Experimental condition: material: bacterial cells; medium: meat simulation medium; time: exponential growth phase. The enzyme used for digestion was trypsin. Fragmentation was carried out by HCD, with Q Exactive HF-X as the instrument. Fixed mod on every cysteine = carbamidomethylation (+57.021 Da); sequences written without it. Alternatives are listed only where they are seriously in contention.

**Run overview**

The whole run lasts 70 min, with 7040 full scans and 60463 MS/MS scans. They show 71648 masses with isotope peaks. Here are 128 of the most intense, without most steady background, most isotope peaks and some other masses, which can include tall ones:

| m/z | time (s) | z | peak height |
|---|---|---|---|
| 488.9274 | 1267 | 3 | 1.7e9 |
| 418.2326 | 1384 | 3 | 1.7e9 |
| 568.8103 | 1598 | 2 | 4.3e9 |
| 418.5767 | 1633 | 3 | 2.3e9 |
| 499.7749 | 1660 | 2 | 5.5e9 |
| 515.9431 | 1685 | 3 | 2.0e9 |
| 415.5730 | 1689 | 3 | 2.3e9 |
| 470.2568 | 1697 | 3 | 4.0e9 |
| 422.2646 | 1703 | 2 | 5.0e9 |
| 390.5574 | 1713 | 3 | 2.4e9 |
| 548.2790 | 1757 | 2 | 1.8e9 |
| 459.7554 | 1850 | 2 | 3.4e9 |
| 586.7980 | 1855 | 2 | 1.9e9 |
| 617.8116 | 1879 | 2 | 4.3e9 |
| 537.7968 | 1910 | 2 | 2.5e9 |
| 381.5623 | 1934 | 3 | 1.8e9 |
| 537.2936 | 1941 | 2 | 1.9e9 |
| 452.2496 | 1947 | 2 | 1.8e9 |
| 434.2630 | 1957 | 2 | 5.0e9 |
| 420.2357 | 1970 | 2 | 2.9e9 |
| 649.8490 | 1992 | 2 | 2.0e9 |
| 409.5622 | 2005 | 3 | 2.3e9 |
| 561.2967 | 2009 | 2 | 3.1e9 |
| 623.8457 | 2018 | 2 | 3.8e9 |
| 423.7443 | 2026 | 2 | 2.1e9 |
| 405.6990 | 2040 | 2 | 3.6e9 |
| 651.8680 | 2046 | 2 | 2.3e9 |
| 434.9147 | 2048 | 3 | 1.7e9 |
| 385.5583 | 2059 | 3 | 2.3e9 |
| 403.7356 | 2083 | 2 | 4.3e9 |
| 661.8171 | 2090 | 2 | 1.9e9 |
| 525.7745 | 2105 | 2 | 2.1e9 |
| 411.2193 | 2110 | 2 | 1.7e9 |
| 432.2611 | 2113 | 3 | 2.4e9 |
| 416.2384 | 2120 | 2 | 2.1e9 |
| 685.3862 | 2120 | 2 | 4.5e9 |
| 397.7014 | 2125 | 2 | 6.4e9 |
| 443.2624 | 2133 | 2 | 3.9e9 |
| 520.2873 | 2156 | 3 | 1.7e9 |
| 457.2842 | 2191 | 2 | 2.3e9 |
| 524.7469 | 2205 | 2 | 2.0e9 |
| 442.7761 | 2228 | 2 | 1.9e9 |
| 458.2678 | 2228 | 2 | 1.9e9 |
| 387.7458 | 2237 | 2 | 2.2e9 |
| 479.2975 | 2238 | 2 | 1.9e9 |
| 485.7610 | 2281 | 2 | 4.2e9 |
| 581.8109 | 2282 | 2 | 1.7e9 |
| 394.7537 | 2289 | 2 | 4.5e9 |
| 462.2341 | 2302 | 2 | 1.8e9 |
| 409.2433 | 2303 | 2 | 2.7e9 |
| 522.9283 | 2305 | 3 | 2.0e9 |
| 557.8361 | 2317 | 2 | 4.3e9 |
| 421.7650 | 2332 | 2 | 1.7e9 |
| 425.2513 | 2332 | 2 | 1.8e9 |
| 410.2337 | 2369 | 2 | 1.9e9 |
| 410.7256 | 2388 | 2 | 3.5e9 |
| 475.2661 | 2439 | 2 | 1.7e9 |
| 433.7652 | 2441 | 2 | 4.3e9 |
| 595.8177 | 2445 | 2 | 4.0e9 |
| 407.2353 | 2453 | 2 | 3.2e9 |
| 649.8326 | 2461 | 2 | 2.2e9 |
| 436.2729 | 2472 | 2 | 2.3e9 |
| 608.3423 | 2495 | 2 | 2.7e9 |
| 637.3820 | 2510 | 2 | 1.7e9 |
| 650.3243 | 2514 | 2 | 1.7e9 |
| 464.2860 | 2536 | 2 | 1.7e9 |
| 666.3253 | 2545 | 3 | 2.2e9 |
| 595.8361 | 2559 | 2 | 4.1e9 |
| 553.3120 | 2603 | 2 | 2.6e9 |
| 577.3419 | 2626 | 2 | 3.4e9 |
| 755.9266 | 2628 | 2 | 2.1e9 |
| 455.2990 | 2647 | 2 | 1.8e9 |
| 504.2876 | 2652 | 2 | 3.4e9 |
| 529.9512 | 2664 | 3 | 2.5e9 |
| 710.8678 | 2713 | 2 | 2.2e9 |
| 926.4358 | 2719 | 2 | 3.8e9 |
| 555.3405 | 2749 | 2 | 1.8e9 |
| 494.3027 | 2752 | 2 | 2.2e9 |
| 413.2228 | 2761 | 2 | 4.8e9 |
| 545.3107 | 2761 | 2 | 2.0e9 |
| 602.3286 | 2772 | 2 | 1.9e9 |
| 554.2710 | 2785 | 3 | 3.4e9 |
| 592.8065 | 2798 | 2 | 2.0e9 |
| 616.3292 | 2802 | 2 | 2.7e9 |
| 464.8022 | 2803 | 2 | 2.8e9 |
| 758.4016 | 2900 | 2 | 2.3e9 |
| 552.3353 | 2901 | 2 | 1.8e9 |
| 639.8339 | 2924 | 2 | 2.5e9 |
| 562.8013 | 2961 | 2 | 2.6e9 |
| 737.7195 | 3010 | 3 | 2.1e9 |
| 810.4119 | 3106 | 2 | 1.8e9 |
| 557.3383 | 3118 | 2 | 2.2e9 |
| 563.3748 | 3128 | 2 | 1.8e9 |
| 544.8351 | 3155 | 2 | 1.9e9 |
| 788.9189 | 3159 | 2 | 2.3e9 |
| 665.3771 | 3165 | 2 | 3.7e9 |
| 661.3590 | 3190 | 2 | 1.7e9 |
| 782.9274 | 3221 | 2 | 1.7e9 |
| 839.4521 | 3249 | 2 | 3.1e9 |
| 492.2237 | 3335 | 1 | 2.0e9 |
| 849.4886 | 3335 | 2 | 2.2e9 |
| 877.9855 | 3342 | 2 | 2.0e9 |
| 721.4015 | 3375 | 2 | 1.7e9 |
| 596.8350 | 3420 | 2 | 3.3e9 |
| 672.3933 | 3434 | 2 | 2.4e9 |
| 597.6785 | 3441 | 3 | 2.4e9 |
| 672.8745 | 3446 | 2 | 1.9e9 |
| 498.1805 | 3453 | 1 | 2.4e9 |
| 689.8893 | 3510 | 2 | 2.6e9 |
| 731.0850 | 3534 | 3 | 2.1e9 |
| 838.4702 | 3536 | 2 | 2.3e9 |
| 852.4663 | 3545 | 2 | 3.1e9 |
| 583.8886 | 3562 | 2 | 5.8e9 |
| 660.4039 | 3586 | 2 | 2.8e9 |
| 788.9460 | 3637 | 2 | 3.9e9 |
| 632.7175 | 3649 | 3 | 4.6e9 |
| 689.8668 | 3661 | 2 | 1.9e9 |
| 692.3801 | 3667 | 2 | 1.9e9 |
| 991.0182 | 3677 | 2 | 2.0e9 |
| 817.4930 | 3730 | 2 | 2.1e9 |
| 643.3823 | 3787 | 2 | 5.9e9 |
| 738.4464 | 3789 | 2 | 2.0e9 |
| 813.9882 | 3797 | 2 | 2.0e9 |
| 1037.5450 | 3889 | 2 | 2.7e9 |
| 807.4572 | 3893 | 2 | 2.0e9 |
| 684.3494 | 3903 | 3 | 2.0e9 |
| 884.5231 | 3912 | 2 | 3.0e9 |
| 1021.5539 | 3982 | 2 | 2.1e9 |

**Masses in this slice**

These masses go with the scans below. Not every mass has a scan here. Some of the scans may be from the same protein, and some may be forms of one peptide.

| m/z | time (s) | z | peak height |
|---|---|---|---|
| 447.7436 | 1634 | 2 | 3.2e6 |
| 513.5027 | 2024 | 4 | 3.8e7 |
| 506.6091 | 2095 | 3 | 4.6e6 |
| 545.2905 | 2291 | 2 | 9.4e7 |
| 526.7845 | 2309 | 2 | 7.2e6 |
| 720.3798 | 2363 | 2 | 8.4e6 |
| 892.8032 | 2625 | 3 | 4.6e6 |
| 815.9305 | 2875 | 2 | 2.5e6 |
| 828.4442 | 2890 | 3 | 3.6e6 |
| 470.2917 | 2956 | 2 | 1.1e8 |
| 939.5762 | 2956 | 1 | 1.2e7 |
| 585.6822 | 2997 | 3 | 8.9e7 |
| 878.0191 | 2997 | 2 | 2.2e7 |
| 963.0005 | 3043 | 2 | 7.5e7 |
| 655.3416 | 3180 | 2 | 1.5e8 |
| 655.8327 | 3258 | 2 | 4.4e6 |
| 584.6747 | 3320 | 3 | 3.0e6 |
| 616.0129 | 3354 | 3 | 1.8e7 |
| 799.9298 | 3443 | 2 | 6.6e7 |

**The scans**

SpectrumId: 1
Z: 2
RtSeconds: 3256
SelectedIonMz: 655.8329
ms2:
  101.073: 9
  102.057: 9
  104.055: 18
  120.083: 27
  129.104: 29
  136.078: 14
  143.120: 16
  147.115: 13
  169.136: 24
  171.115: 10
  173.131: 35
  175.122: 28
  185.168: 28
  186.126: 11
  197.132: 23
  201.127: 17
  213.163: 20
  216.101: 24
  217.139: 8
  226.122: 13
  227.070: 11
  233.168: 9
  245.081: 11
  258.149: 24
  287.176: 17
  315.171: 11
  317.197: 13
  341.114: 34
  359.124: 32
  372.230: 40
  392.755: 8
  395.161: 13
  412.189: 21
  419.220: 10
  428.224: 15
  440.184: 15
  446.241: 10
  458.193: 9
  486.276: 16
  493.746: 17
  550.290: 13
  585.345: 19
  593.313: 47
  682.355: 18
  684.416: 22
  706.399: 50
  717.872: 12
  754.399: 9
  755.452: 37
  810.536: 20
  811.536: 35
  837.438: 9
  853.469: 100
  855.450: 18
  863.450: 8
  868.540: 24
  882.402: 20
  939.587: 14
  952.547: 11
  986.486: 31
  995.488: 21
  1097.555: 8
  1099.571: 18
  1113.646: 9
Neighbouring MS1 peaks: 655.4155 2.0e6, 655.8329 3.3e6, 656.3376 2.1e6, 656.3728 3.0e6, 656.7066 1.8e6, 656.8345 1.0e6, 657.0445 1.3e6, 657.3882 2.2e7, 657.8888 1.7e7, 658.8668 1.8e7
Candidate sequences:
#1 EN(deam)NVFIFEAAR (98%)
Protein: Gfo/Idh/MocA family oxidoreductase (BTBSAS_160018, A0A1D2KBP8)
Fragment assignments: 175.122 is y1 +R | 317.197 is y3 +AA | 446.241 is y4 +E | 593.313 is y5 +F | 706.399 is y6 +I | 853.469 is y7 +F | 952.547 is y8 +V | 245.081 is b2 +EN(deam) | 359.124 is b3 +N | 458.193 is b4 +V | 227.070 is b2-H2O | 341.114 is b3-H2O | 440.184 is b4-H2O | 102.057 is a1 | 120.083 is imm. F

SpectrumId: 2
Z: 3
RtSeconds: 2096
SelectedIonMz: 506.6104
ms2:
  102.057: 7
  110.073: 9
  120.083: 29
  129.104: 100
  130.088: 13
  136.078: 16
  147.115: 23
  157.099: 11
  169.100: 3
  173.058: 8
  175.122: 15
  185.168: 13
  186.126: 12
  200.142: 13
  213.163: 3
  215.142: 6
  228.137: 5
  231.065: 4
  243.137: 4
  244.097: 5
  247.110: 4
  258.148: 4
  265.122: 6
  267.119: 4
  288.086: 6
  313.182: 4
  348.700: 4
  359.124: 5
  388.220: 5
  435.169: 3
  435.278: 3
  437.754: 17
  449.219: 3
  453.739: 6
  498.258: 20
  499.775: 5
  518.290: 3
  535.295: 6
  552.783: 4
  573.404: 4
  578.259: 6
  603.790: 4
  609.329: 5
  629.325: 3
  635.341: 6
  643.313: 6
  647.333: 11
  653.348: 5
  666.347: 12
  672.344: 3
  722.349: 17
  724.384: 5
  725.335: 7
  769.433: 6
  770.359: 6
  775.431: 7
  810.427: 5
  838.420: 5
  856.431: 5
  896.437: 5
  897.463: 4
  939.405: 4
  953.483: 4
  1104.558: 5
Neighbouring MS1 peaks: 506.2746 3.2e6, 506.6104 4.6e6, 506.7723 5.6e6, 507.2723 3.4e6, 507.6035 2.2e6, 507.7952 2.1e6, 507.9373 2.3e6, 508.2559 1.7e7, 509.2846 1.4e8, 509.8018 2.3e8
Candidate sequences:
#1 GKNIDDVKEELEK via the M+1 peak (99%)
Protein: Serine/threonine-protein kinase PrkC (CNY62_11790, A0A1D2LDL6)
Fragment assignments: 147.115 is y1 +K | 518.290 is y4 +ELE | 647.333 is y5 +E | 775.431 is y6 +K | 388.220 is y6(2+) | 437.754 is y7(2+) +V | 1104.558 is y9 +DD | 552.783 is y9(2+) | 609.329 is y10(2+) +I | 666.347 is y11(2+) +N | 186.126 is b2 +GK | 643.313 is b6 | 129.104 is y1-H2O | 130.088 is y1-NH3 | 258.148 is y2-H2O | 629.325 is y5-H2O | 169.100 is b2-NH3 | 102.057 is imm. E

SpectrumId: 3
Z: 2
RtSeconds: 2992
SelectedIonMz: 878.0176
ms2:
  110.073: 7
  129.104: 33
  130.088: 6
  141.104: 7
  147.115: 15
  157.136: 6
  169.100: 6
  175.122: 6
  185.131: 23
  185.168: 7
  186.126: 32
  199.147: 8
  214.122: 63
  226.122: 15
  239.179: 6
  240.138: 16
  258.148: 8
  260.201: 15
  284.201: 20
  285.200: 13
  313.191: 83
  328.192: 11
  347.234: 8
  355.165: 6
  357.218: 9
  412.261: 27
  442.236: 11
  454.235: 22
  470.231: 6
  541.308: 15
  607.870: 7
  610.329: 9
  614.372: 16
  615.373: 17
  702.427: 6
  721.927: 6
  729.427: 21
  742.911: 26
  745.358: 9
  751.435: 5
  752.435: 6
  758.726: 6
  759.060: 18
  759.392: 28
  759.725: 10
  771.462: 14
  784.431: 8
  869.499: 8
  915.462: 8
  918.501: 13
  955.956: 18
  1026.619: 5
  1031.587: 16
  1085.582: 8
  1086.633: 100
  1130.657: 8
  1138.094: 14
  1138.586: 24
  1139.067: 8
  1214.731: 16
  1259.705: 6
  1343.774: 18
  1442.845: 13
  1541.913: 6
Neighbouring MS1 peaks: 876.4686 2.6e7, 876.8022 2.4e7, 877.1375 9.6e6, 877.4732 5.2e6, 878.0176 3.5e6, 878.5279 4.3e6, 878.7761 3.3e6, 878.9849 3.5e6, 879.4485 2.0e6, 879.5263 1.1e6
Candidate sequences:
#1 NVVVEKPIFPTAAELK (99%)
Protein: Gfo/Idh/MocA family oxidoreductase (BTBSAS_160018, A0A1D2KBP8)
Fragment assignments: 147.115 is y1 +K | 260.201 is y2 +L | 729.427 is y7 | 1086.633 is y10 +PIF | 1214.731 is y11 +K | 607.870 is y11(2+) | 1343.774 is y12 +E | 1442.845 is y13 +V | 721.927 is y13(2+) | 1541.913 is y14 +V | 771.462 is y14(2+) | 214.122 is b2 +NV | 313.191 is b3 +V | 412.261 is b4 +V | 541.308 is b5 +E | 1026.619 is b9 | 129.104 is y1-H2O | 130.088 is y1-NH3 | 186.126 is a2 | 869.499 is parent-NH3(2+) | 199.147 is int VV | 240.138 is int EK-H2O | 258.148 is int EK | 328.192 is int VVE | 357.218 is int VEK | 470.231 is int PTAAE
Probable second peptide in the scan: IGTPQEVLSEGQAVTVK (2+), giving 347.234 is y3 | 702.427 is y7 | 918.501 is y9 | 1031.587 is y10 | 1130.657 is y11 | 1259.705 is y12

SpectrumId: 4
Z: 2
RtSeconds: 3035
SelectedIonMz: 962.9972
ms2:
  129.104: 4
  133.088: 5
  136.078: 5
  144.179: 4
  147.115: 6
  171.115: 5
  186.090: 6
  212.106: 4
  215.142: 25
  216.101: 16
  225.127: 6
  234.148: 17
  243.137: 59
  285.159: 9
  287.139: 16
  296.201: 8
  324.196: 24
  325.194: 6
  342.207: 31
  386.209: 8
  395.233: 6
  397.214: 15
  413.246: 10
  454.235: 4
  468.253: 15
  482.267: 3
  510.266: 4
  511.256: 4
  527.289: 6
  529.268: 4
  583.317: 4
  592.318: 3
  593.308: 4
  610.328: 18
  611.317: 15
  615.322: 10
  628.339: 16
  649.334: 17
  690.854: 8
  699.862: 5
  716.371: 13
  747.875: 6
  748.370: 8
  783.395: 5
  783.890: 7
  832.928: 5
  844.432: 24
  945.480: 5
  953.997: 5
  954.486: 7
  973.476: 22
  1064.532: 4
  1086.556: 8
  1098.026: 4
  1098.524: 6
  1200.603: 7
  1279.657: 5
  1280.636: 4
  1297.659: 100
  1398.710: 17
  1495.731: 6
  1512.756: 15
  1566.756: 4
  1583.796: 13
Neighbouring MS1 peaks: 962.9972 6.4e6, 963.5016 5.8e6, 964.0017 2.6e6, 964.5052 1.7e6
Candidate sequences:
#1 ELVANTPNIEGATFAYSK (99%)
Protein: Gfo/Idh/MocA family oxidoreductase (BTBSAS_160018, A0A1D2KBP8)
Fragment assignments: 147.115 is y1 +K | 234.148 is y2 +S | 397.214 is y3 +Y | 468.253 is y4 +A | 615.322 is y5 +F | 716.371 is y6 +T | 844.432 is y8 +GA | 973.476 is y9 +E | 1086.556 is y10 +I | 1200.603 is y11 +N | 1297.659 is y12 +P | 649.334 is y12(2+) | 1398.710 is y13 +T | 699.862 is y13(2+) | 1512.756 is y14 +N | 1583.796 is y15 +A | 243.137 is b2 +EL | 342.207 is b3 +V | 413.246 is b4 +A | 527.289 is b5 +N | 628.339 is b6 +T | 129.104 is y1-H2O | 1279.657 is y12-H2O | 1280.636 is y12-NH3 | 690.854 is y13-H2O(2+) | 1495.731 is y14-NH3 | 747.875 is y14-H2O(2+) | 748.370 is y14-NH3(2+) | 1566.756 is y15-NH3 | 783.395 is y15-H2O(2+) | 783.890 is y15-NH3(2+) | 832.928 is y16-H2O(2+) | 225.127 is b2-H2O | 324.196 is b3-H2O | 395.233 is b4-H2O | 510.266 is b5-NH3 | 610.328 is b6-H2O | 611.317 is b6-NH3 | 1064.532 is b10-NH3 | 215.142 is a2 | 953.997 is parent-H2O(2+) | 954.486 is parent-NH3(2+) | 171.115 is int VA | 186.090 is int AN | 212.106 is int PN | 216.101 is int NT | 285.159 is int VAN | 287.139 is int ANT | 325.194 is int PNI | 386.209 is int VANT | 454.235 is int PNIE | 511.256 is int PNIEG | 136.078 is imm. Y

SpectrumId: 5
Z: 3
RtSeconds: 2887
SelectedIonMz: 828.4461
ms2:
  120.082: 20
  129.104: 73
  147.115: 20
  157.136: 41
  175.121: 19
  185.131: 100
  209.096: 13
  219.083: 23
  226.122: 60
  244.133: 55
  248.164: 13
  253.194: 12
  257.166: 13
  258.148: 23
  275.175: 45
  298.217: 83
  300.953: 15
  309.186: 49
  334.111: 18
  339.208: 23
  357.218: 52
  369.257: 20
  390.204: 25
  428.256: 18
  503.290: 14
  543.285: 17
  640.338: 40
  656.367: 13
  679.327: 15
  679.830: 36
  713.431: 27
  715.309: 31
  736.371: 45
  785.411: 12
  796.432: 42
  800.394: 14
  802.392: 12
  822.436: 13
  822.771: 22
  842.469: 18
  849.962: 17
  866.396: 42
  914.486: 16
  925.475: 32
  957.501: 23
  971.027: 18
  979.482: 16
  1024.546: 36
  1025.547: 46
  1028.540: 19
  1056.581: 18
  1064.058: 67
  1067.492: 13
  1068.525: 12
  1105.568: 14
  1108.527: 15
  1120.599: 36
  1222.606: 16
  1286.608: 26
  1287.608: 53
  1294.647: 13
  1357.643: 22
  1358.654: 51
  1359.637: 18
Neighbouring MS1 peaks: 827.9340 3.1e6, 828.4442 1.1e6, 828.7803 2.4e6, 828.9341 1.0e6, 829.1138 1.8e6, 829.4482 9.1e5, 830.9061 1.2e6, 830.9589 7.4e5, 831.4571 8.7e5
Candidate sequences:
#1 DKIADIEGLETNKVDEPIIDQK (99%)
Protein: Serine/threonine-protein kinase PrkC (CNY62_11790, A0A1D2LDL6)
Fragment assignments: 147.115 is y1 +K | 275.175 is y2 +Q | 390.204 is y3 +D | 503.290 is y4 +I | 713.431 is y6 +PI | 842.469 is y7 +E | 957.501 is y8 +D | 1056.581 is y9 +V | 849.962 is y15(2+) | 914.486 is y16(2+) +E | 971.027 is y17(2+) +I | 1028.540 is y18(2+) +D | 1064.058 is y19(2+) +A | 1120.599 is y20(2+) +I | 244.133 is b2 +DK | 357.218 is b3 +I | 428.256 is b4 +A | 543.285 is b5 +D | 656.367 is b6 +I | 785.411 is b7 +E | 129.104 is y1-H2O | 257.166 is y2-H2O | 258.148 is y2-NH3 | 226.122 is b2-H2O | 339.208 is b3-H2O | 925.475 is b17-H2O(2+) | 822.436 is parent-H2O(3+) | 822.771 is parent-NH3(3+)
Probable second peptide in the scan: ALIANM(ox)VEGVSTGFTK (2+), giving 185.131 is b2 | 248.164 is y2 | 298.217 is b3 | 369.257 is b4 | 640.338 is y6 | 796.432 is y8 | 1024.546 is y10

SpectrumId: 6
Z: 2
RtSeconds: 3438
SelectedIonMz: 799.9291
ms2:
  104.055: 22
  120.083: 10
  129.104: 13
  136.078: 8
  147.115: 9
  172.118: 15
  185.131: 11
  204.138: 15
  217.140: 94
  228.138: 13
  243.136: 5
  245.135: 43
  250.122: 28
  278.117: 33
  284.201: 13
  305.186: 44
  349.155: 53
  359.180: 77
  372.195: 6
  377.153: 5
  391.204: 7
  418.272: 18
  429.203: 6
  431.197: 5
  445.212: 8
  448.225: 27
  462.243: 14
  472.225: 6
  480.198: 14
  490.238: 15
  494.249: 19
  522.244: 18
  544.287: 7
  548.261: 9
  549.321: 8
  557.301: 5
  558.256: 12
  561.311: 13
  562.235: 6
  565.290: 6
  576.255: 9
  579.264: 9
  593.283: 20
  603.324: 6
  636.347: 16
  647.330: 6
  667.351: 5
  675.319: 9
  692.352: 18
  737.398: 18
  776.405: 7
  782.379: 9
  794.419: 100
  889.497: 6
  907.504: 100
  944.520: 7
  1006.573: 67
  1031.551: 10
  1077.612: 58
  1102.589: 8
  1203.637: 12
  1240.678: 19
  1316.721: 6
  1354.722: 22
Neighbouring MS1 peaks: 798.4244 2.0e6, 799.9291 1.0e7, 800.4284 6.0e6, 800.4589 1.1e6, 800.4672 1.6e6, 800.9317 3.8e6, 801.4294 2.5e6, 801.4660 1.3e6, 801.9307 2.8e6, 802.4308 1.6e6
Candidate sequences:
#1 MINYAVIGTSMITGK (99%)
Protein: Gfo/Idh/MocA family oxidoreductase (BTBSAS_160018, A0A1D2KBP8)
Fragment assignments: 147.115 is y1 +K | 204.138 is y2 +G | 305.186 is y3 +T | 418.272 is y4 +I | 636.347 is y6 +SM | 737.398 is y7 +T | 794.419 is y8 +G | 907.504 is y9 +I | 1006.573 is y10 +V | 1077.612 is y11 +A | 1240.678 is y12 +Y | 1354.722 is y13 +N | 245.135 is b2 +MI | 359.180 is b3 +N | 522.244 is b4 +Y | 593.283 is b5 +A | 692.352 is b6 +V | 129.104 is y1-H2O | 776.405 is y8-H2O | 889.497 is y9-H2O | 576.255 is b5-NH3 | 217.140 is a2 | 494.249 is a4 | 565.290 is a5 | 228.138 is int IN | 250.122 is int NY-CO | 278.117 is int NY | 349.155 is int NYA | 377.153 is int GTSM | 391.204 is int INY | 448.225 is int NYAV | 462.243 is int INYA | 104.055 is imm. M | 136.078 is imm. Y
Probable second peptide in the scan: ALVLTASGELIELDR (2+), giving 185.131 is b2 | 284.201 is b3 | 944.520 is y8 | 1031.551 is y9 | 1102.589 is y10 | 1203.637 is y11 | 1316.721 is y12

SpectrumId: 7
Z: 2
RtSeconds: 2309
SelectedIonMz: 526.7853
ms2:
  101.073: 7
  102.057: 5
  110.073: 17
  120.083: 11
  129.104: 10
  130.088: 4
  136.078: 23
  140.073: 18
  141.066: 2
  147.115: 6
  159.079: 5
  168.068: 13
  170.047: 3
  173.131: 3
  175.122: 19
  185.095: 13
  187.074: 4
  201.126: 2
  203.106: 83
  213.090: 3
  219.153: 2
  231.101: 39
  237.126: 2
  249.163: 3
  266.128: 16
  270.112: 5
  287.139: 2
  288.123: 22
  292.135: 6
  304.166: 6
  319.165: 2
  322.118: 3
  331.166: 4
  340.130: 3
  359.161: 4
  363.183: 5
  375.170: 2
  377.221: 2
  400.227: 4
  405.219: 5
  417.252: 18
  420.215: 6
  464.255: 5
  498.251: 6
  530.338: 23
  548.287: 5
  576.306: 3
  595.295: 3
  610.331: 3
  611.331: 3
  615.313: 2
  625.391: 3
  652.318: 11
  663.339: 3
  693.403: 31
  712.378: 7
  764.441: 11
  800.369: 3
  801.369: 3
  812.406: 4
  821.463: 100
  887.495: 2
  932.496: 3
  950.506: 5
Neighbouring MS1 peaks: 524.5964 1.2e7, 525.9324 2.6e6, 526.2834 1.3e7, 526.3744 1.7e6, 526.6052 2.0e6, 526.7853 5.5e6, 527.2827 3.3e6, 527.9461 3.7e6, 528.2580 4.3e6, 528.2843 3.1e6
Candidate sequences:
#1 TEGAYIIER via the M+1 peak (99%)
Protein: Serine/threonine-protein kinase PrkC (CNY62_11790, A0A1D2LDL6)
Fragment assignments: 175.122 is y1 +R | 304.166 is y2 +E | 417.252 is y3 +I | 530.338 is y4 +I | 693.403 is y5 +Y | 764.441 is y6 +A | 821.463 is y7 +G | 950.506 is y8 +E | 231.101 is b2 +TE | 288.123 is b3 +G | 359.161 is b4 +A | 287.139 is y2-NH3 | 400.227 is y3-NH3 | 932.496 is y8-H2O | 213.090 is b2-H2O | 270.112 is b3-H2O | 203.106 is a2 | 331.166 is a4 | 159.079 is int EG-CO | 187.074 is int EG | 292.135 is int GAY | 405.219 is int GAYI | 102.057 is imm. E | 136.078 is imm. Y

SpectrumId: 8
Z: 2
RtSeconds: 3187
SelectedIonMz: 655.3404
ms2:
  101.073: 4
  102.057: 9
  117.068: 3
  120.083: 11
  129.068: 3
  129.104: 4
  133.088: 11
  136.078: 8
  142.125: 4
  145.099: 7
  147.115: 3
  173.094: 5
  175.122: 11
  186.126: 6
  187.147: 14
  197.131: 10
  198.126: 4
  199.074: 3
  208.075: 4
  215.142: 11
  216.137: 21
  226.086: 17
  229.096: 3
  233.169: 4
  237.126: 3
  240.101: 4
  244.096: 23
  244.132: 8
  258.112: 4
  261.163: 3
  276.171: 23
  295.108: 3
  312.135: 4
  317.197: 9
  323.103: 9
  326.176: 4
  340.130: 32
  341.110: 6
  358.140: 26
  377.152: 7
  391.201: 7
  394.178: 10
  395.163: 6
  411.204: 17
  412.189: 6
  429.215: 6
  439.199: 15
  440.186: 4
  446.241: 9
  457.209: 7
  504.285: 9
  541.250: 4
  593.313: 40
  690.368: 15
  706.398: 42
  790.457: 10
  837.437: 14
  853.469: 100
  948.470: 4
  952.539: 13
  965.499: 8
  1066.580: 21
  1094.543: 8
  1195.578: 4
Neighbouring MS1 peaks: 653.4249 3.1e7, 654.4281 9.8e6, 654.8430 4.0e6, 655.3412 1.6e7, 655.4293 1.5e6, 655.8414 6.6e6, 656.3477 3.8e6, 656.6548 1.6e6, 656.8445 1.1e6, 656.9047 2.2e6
Compared with scan 1, the neutral mass is about 0.98 Da lighter. Recurring here: that scan's y1, y3, y4, y5, y6, y7 and y8. Shifted by that mass: that scan's b2 to 244.096, b3 to 358.140, b4 to 457.209.
Candidate sequences:
#1 ENNVFIFEAAR (99%)
Protein: Gfo/Idh/MocA family oxidoreductase (BTBSAS_160018, A0A1D2KBP8)
Fragment assignments: 175.122 is y1 +R | 317.197 is y3 +AA | 446.241 is y4 +E | 593.313 is y5 +F | 706.398 is y6 +I | 853.469 is y7 +F | 952.539 is y8 +V | 1066.580 is y9 +N | 244.096 is b2 +EN | 358.140 is b3 +N | 457.209 is b4 +V | 429.215 is y4-NH3 | 226.086 is b2-H2O | 340.130 is b3-H2O | 341.110 is b3-NH3 | 439.199 is b4-H2O | 440.186 is b4-NH3 | 102.057 is a1 | 229.096 is int NN | 233.169 is int FI-CO | 261.163 is int FI | 120.083 is imm. F
Probable second peptide in the scan: LTEQFWLDTR (2+), giving 215.142 is b2 | 276.171 is y2 | 391.201 is y3 | 504.285 is y4 | 690.368 is y5 | 837.437 is y6 | 965.499 is y7 | 1094.543 is y8

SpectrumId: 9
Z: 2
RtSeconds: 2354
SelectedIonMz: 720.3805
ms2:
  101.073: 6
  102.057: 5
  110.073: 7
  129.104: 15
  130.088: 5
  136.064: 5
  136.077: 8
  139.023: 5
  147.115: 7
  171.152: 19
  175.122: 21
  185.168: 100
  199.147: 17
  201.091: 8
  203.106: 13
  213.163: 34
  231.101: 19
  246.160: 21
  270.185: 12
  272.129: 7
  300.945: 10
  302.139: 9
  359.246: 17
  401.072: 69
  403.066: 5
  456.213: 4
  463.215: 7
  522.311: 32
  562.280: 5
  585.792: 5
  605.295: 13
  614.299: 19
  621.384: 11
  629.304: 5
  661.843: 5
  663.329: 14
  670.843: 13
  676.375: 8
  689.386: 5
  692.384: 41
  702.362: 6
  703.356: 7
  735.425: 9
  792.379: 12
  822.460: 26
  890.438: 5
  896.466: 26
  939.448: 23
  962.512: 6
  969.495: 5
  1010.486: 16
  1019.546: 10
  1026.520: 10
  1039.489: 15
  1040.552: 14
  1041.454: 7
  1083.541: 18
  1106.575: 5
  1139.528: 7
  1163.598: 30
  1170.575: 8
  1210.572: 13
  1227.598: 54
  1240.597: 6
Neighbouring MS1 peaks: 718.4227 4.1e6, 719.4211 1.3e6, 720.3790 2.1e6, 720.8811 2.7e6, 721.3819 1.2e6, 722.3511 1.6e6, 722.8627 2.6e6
Candidate sequences:
#1 VIGSGGM(ox)SNVYLAR (99%)
Protein: Serine/threonine-protein kinase PrkC (CNY62_11790, A0A1D2LDL6)
Fragment assignments: 175.122 is y1 +R | 246.160 is y2 +A | 359.246 is y3 +L | 522.311 is y4 +Y | 621.384 is y5 +V | 735.425 is y6 +N | 822.460 is y7 +S | 969.495 is y8 +M(ox) | 1026.520 is y9 +G | 1083.541 is y10 +G | 1170.575 is y11 +S | 585.792 is y11(2+) | 1227.598 is y12 +G | 614.299 is y12(2+) | 670.843 is y13(2+) +I | 213.163 is b2 +VI | 270.185 is b3 +G | 1019.546 is y10-CH4SO | 1106.575 is y11-CH4SO | 1163.598 is y12-CH4SO | 1210.572 is y12-NH3 | 605.295 is y12-H2O(2+) | 661.843 is y13-H2O(2+) | 185.168 is a2 | 136.077 is imm. Y

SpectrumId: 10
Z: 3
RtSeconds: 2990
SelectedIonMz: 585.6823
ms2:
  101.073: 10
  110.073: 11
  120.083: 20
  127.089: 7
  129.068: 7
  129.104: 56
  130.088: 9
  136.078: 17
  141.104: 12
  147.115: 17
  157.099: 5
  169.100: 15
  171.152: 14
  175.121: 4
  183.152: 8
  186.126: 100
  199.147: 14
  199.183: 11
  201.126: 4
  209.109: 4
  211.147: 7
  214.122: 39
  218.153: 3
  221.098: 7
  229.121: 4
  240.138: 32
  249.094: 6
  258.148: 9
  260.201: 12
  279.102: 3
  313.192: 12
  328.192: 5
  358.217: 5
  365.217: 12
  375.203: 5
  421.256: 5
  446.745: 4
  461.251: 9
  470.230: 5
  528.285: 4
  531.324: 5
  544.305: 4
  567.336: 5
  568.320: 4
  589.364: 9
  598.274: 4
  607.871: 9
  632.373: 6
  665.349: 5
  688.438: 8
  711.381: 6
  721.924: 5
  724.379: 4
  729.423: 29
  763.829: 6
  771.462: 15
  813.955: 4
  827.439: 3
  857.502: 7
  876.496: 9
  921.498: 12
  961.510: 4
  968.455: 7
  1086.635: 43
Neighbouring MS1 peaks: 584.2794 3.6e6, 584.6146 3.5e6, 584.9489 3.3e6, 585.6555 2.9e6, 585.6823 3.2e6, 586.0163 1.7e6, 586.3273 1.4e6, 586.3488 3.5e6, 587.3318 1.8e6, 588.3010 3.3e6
Same neutral mass as scan 3, in a different charge state and at about the same time. Recurring here: that scan's b3, y1, y2, y7, y10, y11(2+), y13(2+) and y14(2+).
Candidate sequences:
#1 NVVVEKPIFPTAAELK (99%)
Protein: Gfo/Idh/MocA family oxidoreductase (BTBSAS_160018, A0A1D2KBP8)
Fragment assignments: 147.115 is y1 +K | 260.201 is y2 +L | 531.324 is y5 +AAE | 632.373 is y6 +T | 729.423 is y7 +P | 365.217 is y7(2+) | 876.496 is y8 +F | 1086.635 is y10 +PI | 607.871 is y11(2+) +K | 721.924 is y13(2+) +VE | 771.462 is y14(2+) +V | 214.122 is b2 +NV | 313.192 is b3 +V | 129.104 is y1-H2O | 130.088 is y1-NH3 | 186.126 is a2 | 171.152 is int VV-CO | 183.152 is int PI-CO | 199.147 is int VV | 201.126 is int VE-CO | 211.147 is int PI | 229.121 is int VE | 240.138 is int EK-H2O | 258.148 is int EK | 328.192 is int VVE | 358.217 is int PIF | 470.230 is int PTAAE | 120.083 is imm. F

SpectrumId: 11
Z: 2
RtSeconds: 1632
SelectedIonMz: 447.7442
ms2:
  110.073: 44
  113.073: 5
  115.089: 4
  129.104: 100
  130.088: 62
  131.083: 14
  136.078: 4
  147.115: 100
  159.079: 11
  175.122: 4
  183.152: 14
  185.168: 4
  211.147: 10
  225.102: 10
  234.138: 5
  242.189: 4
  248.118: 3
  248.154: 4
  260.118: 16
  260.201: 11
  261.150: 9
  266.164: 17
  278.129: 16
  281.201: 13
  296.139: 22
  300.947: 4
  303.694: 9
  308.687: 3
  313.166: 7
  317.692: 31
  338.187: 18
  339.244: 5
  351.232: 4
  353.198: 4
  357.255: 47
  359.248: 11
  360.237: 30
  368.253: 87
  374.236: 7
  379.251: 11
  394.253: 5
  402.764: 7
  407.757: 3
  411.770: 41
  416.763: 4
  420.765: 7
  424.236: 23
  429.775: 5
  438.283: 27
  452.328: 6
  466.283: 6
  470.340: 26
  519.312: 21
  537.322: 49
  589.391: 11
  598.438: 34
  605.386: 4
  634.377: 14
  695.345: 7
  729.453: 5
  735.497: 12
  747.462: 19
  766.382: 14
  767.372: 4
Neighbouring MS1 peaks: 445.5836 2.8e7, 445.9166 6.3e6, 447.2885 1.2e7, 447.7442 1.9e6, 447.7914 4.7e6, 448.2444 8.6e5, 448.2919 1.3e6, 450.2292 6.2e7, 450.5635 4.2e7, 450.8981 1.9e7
Candidate sequences: no confident match

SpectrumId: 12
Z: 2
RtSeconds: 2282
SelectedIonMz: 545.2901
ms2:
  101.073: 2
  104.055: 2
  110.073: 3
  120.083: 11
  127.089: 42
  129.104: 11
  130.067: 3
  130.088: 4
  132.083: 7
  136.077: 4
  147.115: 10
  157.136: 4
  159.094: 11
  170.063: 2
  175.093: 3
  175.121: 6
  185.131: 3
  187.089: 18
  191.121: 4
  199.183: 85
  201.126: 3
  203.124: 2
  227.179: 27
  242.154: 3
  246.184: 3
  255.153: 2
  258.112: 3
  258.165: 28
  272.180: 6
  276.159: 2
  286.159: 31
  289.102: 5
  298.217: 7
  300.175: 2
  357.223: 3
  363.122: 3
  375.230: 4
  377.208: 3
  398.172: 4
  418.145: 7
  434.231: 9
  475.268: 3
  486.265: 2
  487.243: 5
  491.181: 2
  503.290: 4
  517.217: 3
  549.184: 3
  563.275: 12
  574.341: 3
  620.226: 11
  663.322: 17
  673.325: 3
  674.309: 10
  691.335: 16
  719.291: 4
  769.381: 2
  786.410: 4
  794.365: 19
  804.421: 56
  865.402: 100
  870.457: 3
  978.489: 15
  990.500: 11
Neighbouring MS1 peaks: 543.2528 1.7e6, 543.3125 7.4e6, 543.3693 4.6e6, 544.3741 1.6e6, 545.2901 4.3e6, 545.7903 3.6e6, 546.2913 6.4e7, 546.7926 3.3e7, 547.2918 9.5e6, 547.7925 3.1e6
Candidate sequences:
#1 VWLQEGTEK (99%)
Protein: 23S rRNA (Guanosine(2251)-2'-O)-methyltransferase RlmB (rlmB, A0A1D2KGZ7)
Fragment assignments: 147.115 is y1 +K | 276.159 is y2 +E | 377.208 is y3 +T | 434.231 is y4 +G | 563.275 is y5 +E | 691.335 is y6 +Q | 804.421 is y7 +L | 990.500 is y8 +W | 286.159 is b2 +VW | 129.104 is y1-H2O | 130.088 is y1-NH3 | 673.325 is y6-H2O | 674.309 is y6-NH3 | 786.410 is y7-H2O | 487.243 is y8-NH3(2+) | 258.165 is a2 | 101.073 is imm. Q | 159.094 is imm. W

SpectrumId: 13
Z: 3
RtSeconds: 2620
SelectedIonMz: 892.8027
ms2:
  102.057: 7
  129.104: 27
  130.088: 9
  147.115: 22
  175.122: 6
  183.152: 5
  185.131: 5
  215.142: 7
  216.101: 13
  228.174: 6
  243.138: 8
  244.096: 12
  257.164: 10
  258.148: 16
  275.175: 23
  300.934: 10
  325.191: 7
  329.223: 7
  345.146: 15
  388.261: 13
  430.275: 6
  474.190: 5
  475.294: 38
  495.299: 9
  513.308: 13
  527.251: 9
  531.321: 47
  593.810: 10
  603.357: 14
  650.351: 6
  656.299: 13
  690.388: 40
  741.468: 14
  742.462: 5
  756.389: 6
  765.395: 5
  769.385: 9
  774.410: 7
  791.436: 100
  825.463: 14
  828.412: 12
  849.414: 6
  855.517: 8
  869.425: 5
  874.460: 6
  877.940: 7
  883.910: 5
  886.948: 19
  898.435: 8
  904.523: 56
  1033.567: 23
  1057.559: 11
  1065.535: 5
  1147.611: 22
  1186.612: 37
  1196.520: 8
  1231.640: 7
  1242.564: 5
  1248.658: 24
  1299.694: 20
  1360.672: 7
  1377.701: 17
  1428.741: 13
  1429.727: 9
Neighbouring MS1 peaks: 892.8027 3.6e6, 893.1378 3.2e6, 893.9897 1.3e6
Candidate sequences:
#1 KVTTTPINSDEIETNEITSQSIQK (99%)
Protein: Serine/threonine-protein kinase PrkC (CNY62_11790, A0A1D2LDL6)
Fragment assignments: 147.115 is y1 +K | 275.175 is y2 +Q | 388.261 is y3 +I | 475.294 is y4 +S | 603.357 is y5 +Q | 690.388 is y6 +S | 791.436 is y7 +T | 904.523 is y8 +I | 1033.567 is y9 +E | 1147.611 is y10 +N | 1248.658 is y11 +T | 1377.701 is y12 +E | 228.174 is b2 +KV | 329.223 is b3 +T | 430.275 is b4 +T | 531.321 is b5 +T | 741.468 is b7 +PI | 1057.559 is b10 +NSD | 1186.612 is b11 +E | 593.810 is b11(2+) | 1299.694 is b12 +I | 650.351 is b12(2+) | 1428.741 is b13 +E | 765.395 is b14(2+) +T | 886.948 is b16(2+) +NE | 129.104 is y1-H2O | 130.088 is y1-NH3 | 257.164 is y2-H2O | 258.148 is y2-NH3 | 774.410 is y7-NH3 | 1231.640 is y11-NH3 | 1360.672 is y12-NH3 | 513.308 is b5-H2O | 756.389 is b14-H2O(2+) | 877.940 is b16-H2O(2+) | 215.142 is int IT | 216.101 is int TN | 243.138 is int EI | 244.096 is int NE | 325.191 is int PIN | 345.146 is int ETN | 474.190 is int ETNE | 527.251 is int PINSD | 656.299 is int PINSDE | 102.057 is imm. E

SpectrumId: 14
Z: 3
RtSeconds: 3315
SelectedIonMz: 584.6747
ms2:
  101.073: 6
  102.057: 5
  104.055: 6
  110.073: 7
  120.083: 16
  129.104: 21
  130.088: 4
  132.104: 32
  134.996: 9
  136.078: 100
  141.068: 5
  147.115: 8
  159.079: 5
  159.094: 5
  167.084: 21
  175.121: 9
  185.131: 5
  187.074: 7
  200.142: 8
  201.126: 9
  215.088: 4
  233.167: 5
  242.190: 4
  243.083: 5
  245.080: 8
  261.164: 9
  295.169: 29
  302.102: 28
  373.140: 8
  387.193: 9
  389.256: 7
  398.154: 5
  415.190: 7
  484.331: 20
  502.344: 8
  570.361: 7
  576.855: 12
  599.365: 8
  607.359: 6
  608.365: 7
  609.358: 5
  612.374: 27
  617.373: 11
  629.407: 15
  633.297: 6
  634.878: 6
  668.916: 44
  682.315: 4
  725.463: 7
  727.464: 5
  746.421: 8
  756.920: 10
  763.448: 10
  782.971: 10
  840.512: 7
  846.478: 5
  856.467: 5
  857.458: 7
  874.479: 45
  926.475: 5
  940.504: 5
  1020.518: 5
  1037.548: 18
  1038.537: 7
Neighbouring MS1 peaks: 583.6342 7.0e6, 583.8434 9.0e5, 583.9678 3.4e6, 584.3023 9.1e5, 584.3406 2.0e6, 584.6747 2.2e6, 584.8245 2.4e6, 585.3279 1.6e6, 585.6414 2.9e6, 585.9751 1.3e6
Candidate sequences:
#1 ADDIIAGRNPVLEVLR via the M+1 peak (99%)
Protein: 23S rRNA (Guanosine(2251)-2'-O)-methyltransferase RlmB (rlmB, A0A1D2KGZ7)
Fragment assignments: 175.121 is y1 +R | 629.407 is y5 | 576.855 is y10(2+) | 612.374 is y11(2+) +A | 668.916 is y12(2+) +I | 725.463 is y13(2+) +I | 782.971 is y14(2+) +D | 187.074 is b2 +AD | 302.102 is b3 +D | 415.190 is b4 +I | 926.475 is b9 | 159.079 is a2 | 387.193 is a4 | 102.057 is imm. E

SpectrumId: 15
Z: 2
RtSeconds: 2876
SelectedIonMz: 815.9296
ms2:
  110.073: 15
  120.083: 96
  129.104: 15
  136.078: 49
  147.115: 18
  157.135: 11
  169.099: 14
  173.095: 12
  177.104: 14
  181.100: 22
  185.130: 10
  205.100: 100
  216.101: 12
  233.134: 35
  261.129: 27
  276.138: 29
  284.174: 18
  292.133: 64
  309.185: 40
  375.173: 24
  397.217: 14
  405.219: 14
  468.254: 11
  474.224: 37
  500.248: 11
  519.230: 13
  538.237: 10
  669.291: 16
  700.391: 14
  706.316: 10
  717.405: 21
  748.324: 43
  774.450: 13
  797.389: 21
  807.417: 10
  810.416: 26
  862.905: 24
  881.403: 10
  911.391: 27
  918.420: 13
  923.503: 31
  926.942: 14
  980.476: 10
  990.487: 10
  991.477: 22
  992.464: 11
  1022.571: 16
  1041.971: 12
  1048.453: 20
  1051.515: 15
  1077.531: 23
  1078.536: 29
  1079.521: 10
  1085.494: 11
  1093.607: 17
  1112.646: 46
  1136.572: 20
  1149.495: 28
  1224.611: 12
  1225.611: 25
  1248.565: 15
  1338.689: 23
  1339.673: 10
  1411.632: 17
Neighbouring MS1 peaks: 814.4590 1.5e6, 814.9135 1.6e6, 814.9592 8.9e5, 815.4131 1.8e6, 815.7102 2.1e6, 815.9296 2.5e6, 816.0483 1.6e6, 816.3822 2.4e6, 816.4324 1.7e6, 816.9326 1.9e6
Candidate sequences:
#1 M(ox)INYAVIGTSM(ox)ITGK (90%)
Protein: Gfo/Idh/MocA family oxidoreductase (BTBSAS_160018, A0A1D2KBP8)
Fragment assignments: 147.115 is y1 +K | 810.416 is y8 | 923.503 is y9 +I | 1022.571 is y10 +V | 1093.607 is y11 +A | 261.129 is b2 +M(ox)I | 375.173 is b3 +N | 538.237 is b4 +Y | 129.104 is y1-H2O | 233.134 is a2 | 807.417 is parent-NH3(2+) | 136.078 is imm. Y
Probable second peptide in the scan: YQLFSGTTNEAIER (2+), giving 292.133 is b2 | 405.219 is b3 | 797.389 is b7 | 1077.531 is y10 | 1224.611 is y11

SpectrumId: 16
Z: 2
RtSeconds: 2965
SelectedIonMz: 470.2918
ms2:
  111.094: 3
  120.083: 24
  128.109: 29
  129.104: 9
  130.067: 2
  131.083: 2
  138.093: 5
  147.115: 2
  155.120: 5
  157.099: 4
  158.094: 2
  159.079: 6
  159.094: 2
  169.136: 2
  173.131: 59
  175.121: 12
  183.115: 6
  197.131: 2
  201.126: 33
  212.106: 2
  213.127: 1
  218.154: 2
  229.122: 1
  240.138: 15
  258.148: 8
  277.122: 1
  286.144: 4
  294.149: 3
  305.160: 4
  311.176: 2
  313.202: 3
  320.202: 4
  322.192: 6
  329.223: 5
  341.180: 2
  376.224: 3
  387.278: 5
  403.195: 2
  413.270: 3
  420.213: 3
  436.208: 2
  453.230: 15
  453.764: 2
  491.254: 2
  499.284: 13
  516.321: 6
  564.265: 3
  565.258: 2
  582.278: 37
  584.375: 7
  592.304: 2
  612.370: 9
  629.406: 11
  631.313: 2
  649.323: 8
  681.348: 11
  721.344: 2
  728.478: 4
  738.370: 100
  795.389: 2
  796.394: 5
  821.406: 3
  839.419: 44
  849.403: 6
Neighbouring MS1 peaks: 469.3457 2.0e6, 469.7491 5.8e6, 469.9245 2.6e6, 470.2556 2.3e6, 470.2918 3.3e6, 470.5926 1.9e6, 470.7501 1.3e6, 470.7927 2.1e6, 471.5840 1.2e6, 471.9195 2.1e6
Candidate sequences:
#1 NPVLEVLR (90%)
Protein: 23S rRNA (Guanosine(2251)-2'-O)-methyltransferase RlmB (rlmB, A0A1D2KGZ7)
Fragment assignments: 175.121 is y1 +R | 387.278 is y3 +VL | 516.321 is y4 +E | 629.406 is y5 +L | 728.478 is y6 +V | 413.270 is y7(2+) +P | 212.106 is b2 +NP | 311.176 is b3 +V | 158.094 is y1-NH3 | 294.149 is b3-NH3
Probable second peptide in the scan: RGVWIFGTDASAK (3+), giving 147.115 is y1 | 218.154 is y2 | 313.202 is b3 | 376.224 is y4 | 491.254 is y5 | 499.284 is b4 | 592.304 is y6 | 612.370 is b5 | 649.323 is y7 | 796.394 is y8

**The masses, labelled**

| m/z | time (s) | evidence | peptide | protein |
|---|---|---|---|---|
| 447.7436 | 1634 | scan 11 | unlabelled | - |
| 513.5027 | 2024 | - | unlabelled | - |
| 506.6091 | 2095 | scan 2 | GKNIDDVKEELEK via the M+1 peak | Serine/threonine-protein kinase PrkC (A0A1D2LDL6) |
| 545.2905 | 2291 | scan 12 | VWLQEGTEK | rlmB |
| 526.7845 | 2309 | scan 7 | TEGAYIIER via the M+1 peak | Serine/threonine-protein kinase PrkC (A0A1D2LDL6) |
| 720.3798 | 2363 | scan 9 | VIGSGGM(ox)SNVYLAR | Serine/threonine-protein kinase PrkC (A0A1D2LDL6) |
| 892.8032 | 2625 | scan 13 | KVTTTPINSDEIETNEITSQSIQK | Serine/threonine-protein kinase PrkC (A0A1D2LDL6) |
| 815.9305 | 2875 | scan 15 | M(ox)INYAVIGTSM(ox)ITGK | Gfo/Idh/MocA family oxidoreductase (A0A1D2KBP8) |
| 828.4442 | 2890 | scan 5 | DKIADIEGLETNKVDEPIIDQK | Serine/threonine-protein kinase PrkC (A0A1D2LDL6) |
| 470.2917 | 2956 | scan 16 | NPVLEVLR | rlmB |
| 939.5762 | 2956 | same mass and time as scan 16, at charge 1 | NPVLEVLR | rlmB |
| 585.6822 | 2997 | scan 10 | NVVVEKPIFPTAAELK | Gfo/Idh/MocA family oxidoreductase (A0A1D2KBP8) |
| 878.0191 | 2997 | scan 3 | NVVVEKPIFPTAAELK | Gfo/Idh/MocA family oxidoreductase (A0A1D2KBP8) |
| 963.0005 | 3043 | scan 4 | ELVANTPNIEGATFAYSK | Gfo/Idh/MocA family oxidoreductase (A0A1D2KBP8) |
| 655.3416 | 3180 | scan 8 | ENNVFIFEAAR | Gfo/Idh/MocA family oxidoreductase (A0A1D2KBP8) |
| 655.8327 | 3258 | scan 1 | EN(deam)NVFIFEAAR | Gfo/Idh/MocA family oxidoreductase (A0A1D2KBP8) |
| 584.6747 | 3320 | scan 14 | ADDIIAGRNPVLEVLR via the M+1 peak | rlmB |
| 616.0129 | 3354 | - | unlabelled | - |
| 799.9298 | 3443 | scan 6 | MINYAVIGTSMITGK | Gfo/Idh/MocA family oxidoreductase (A0A1D2KBP8) |

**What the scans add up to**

- Scans 1, 3, 4, 6, 8, 10 and 15: 4 peptides of Gfo/Idh/MocA family oxidoreductase (BTBSAS_160018, A0A1D2KBP8). These scans cover residues 1-15, 91-106, 114-124 and 136-153 of its 331 residues.
- Scans 2, 5, 7, 9 and 13: 5 peptides of Serine/threonine-protein kinase PrkC (CNY62_11790, A0A1D2LDL6). These scans cover residues 16-29, 303-324, 440-452, 457-480 and 651-659 of its 672 residues.
- Scans 12, 14 and 16: 3 peptides of 23S rRNA (Guanosine(2251)-2'-O)-methyltransferase RlmB (rlmB, A0A1D2KGZ7). These scans cover residues 2-17 and 25-33 of its 247 residues.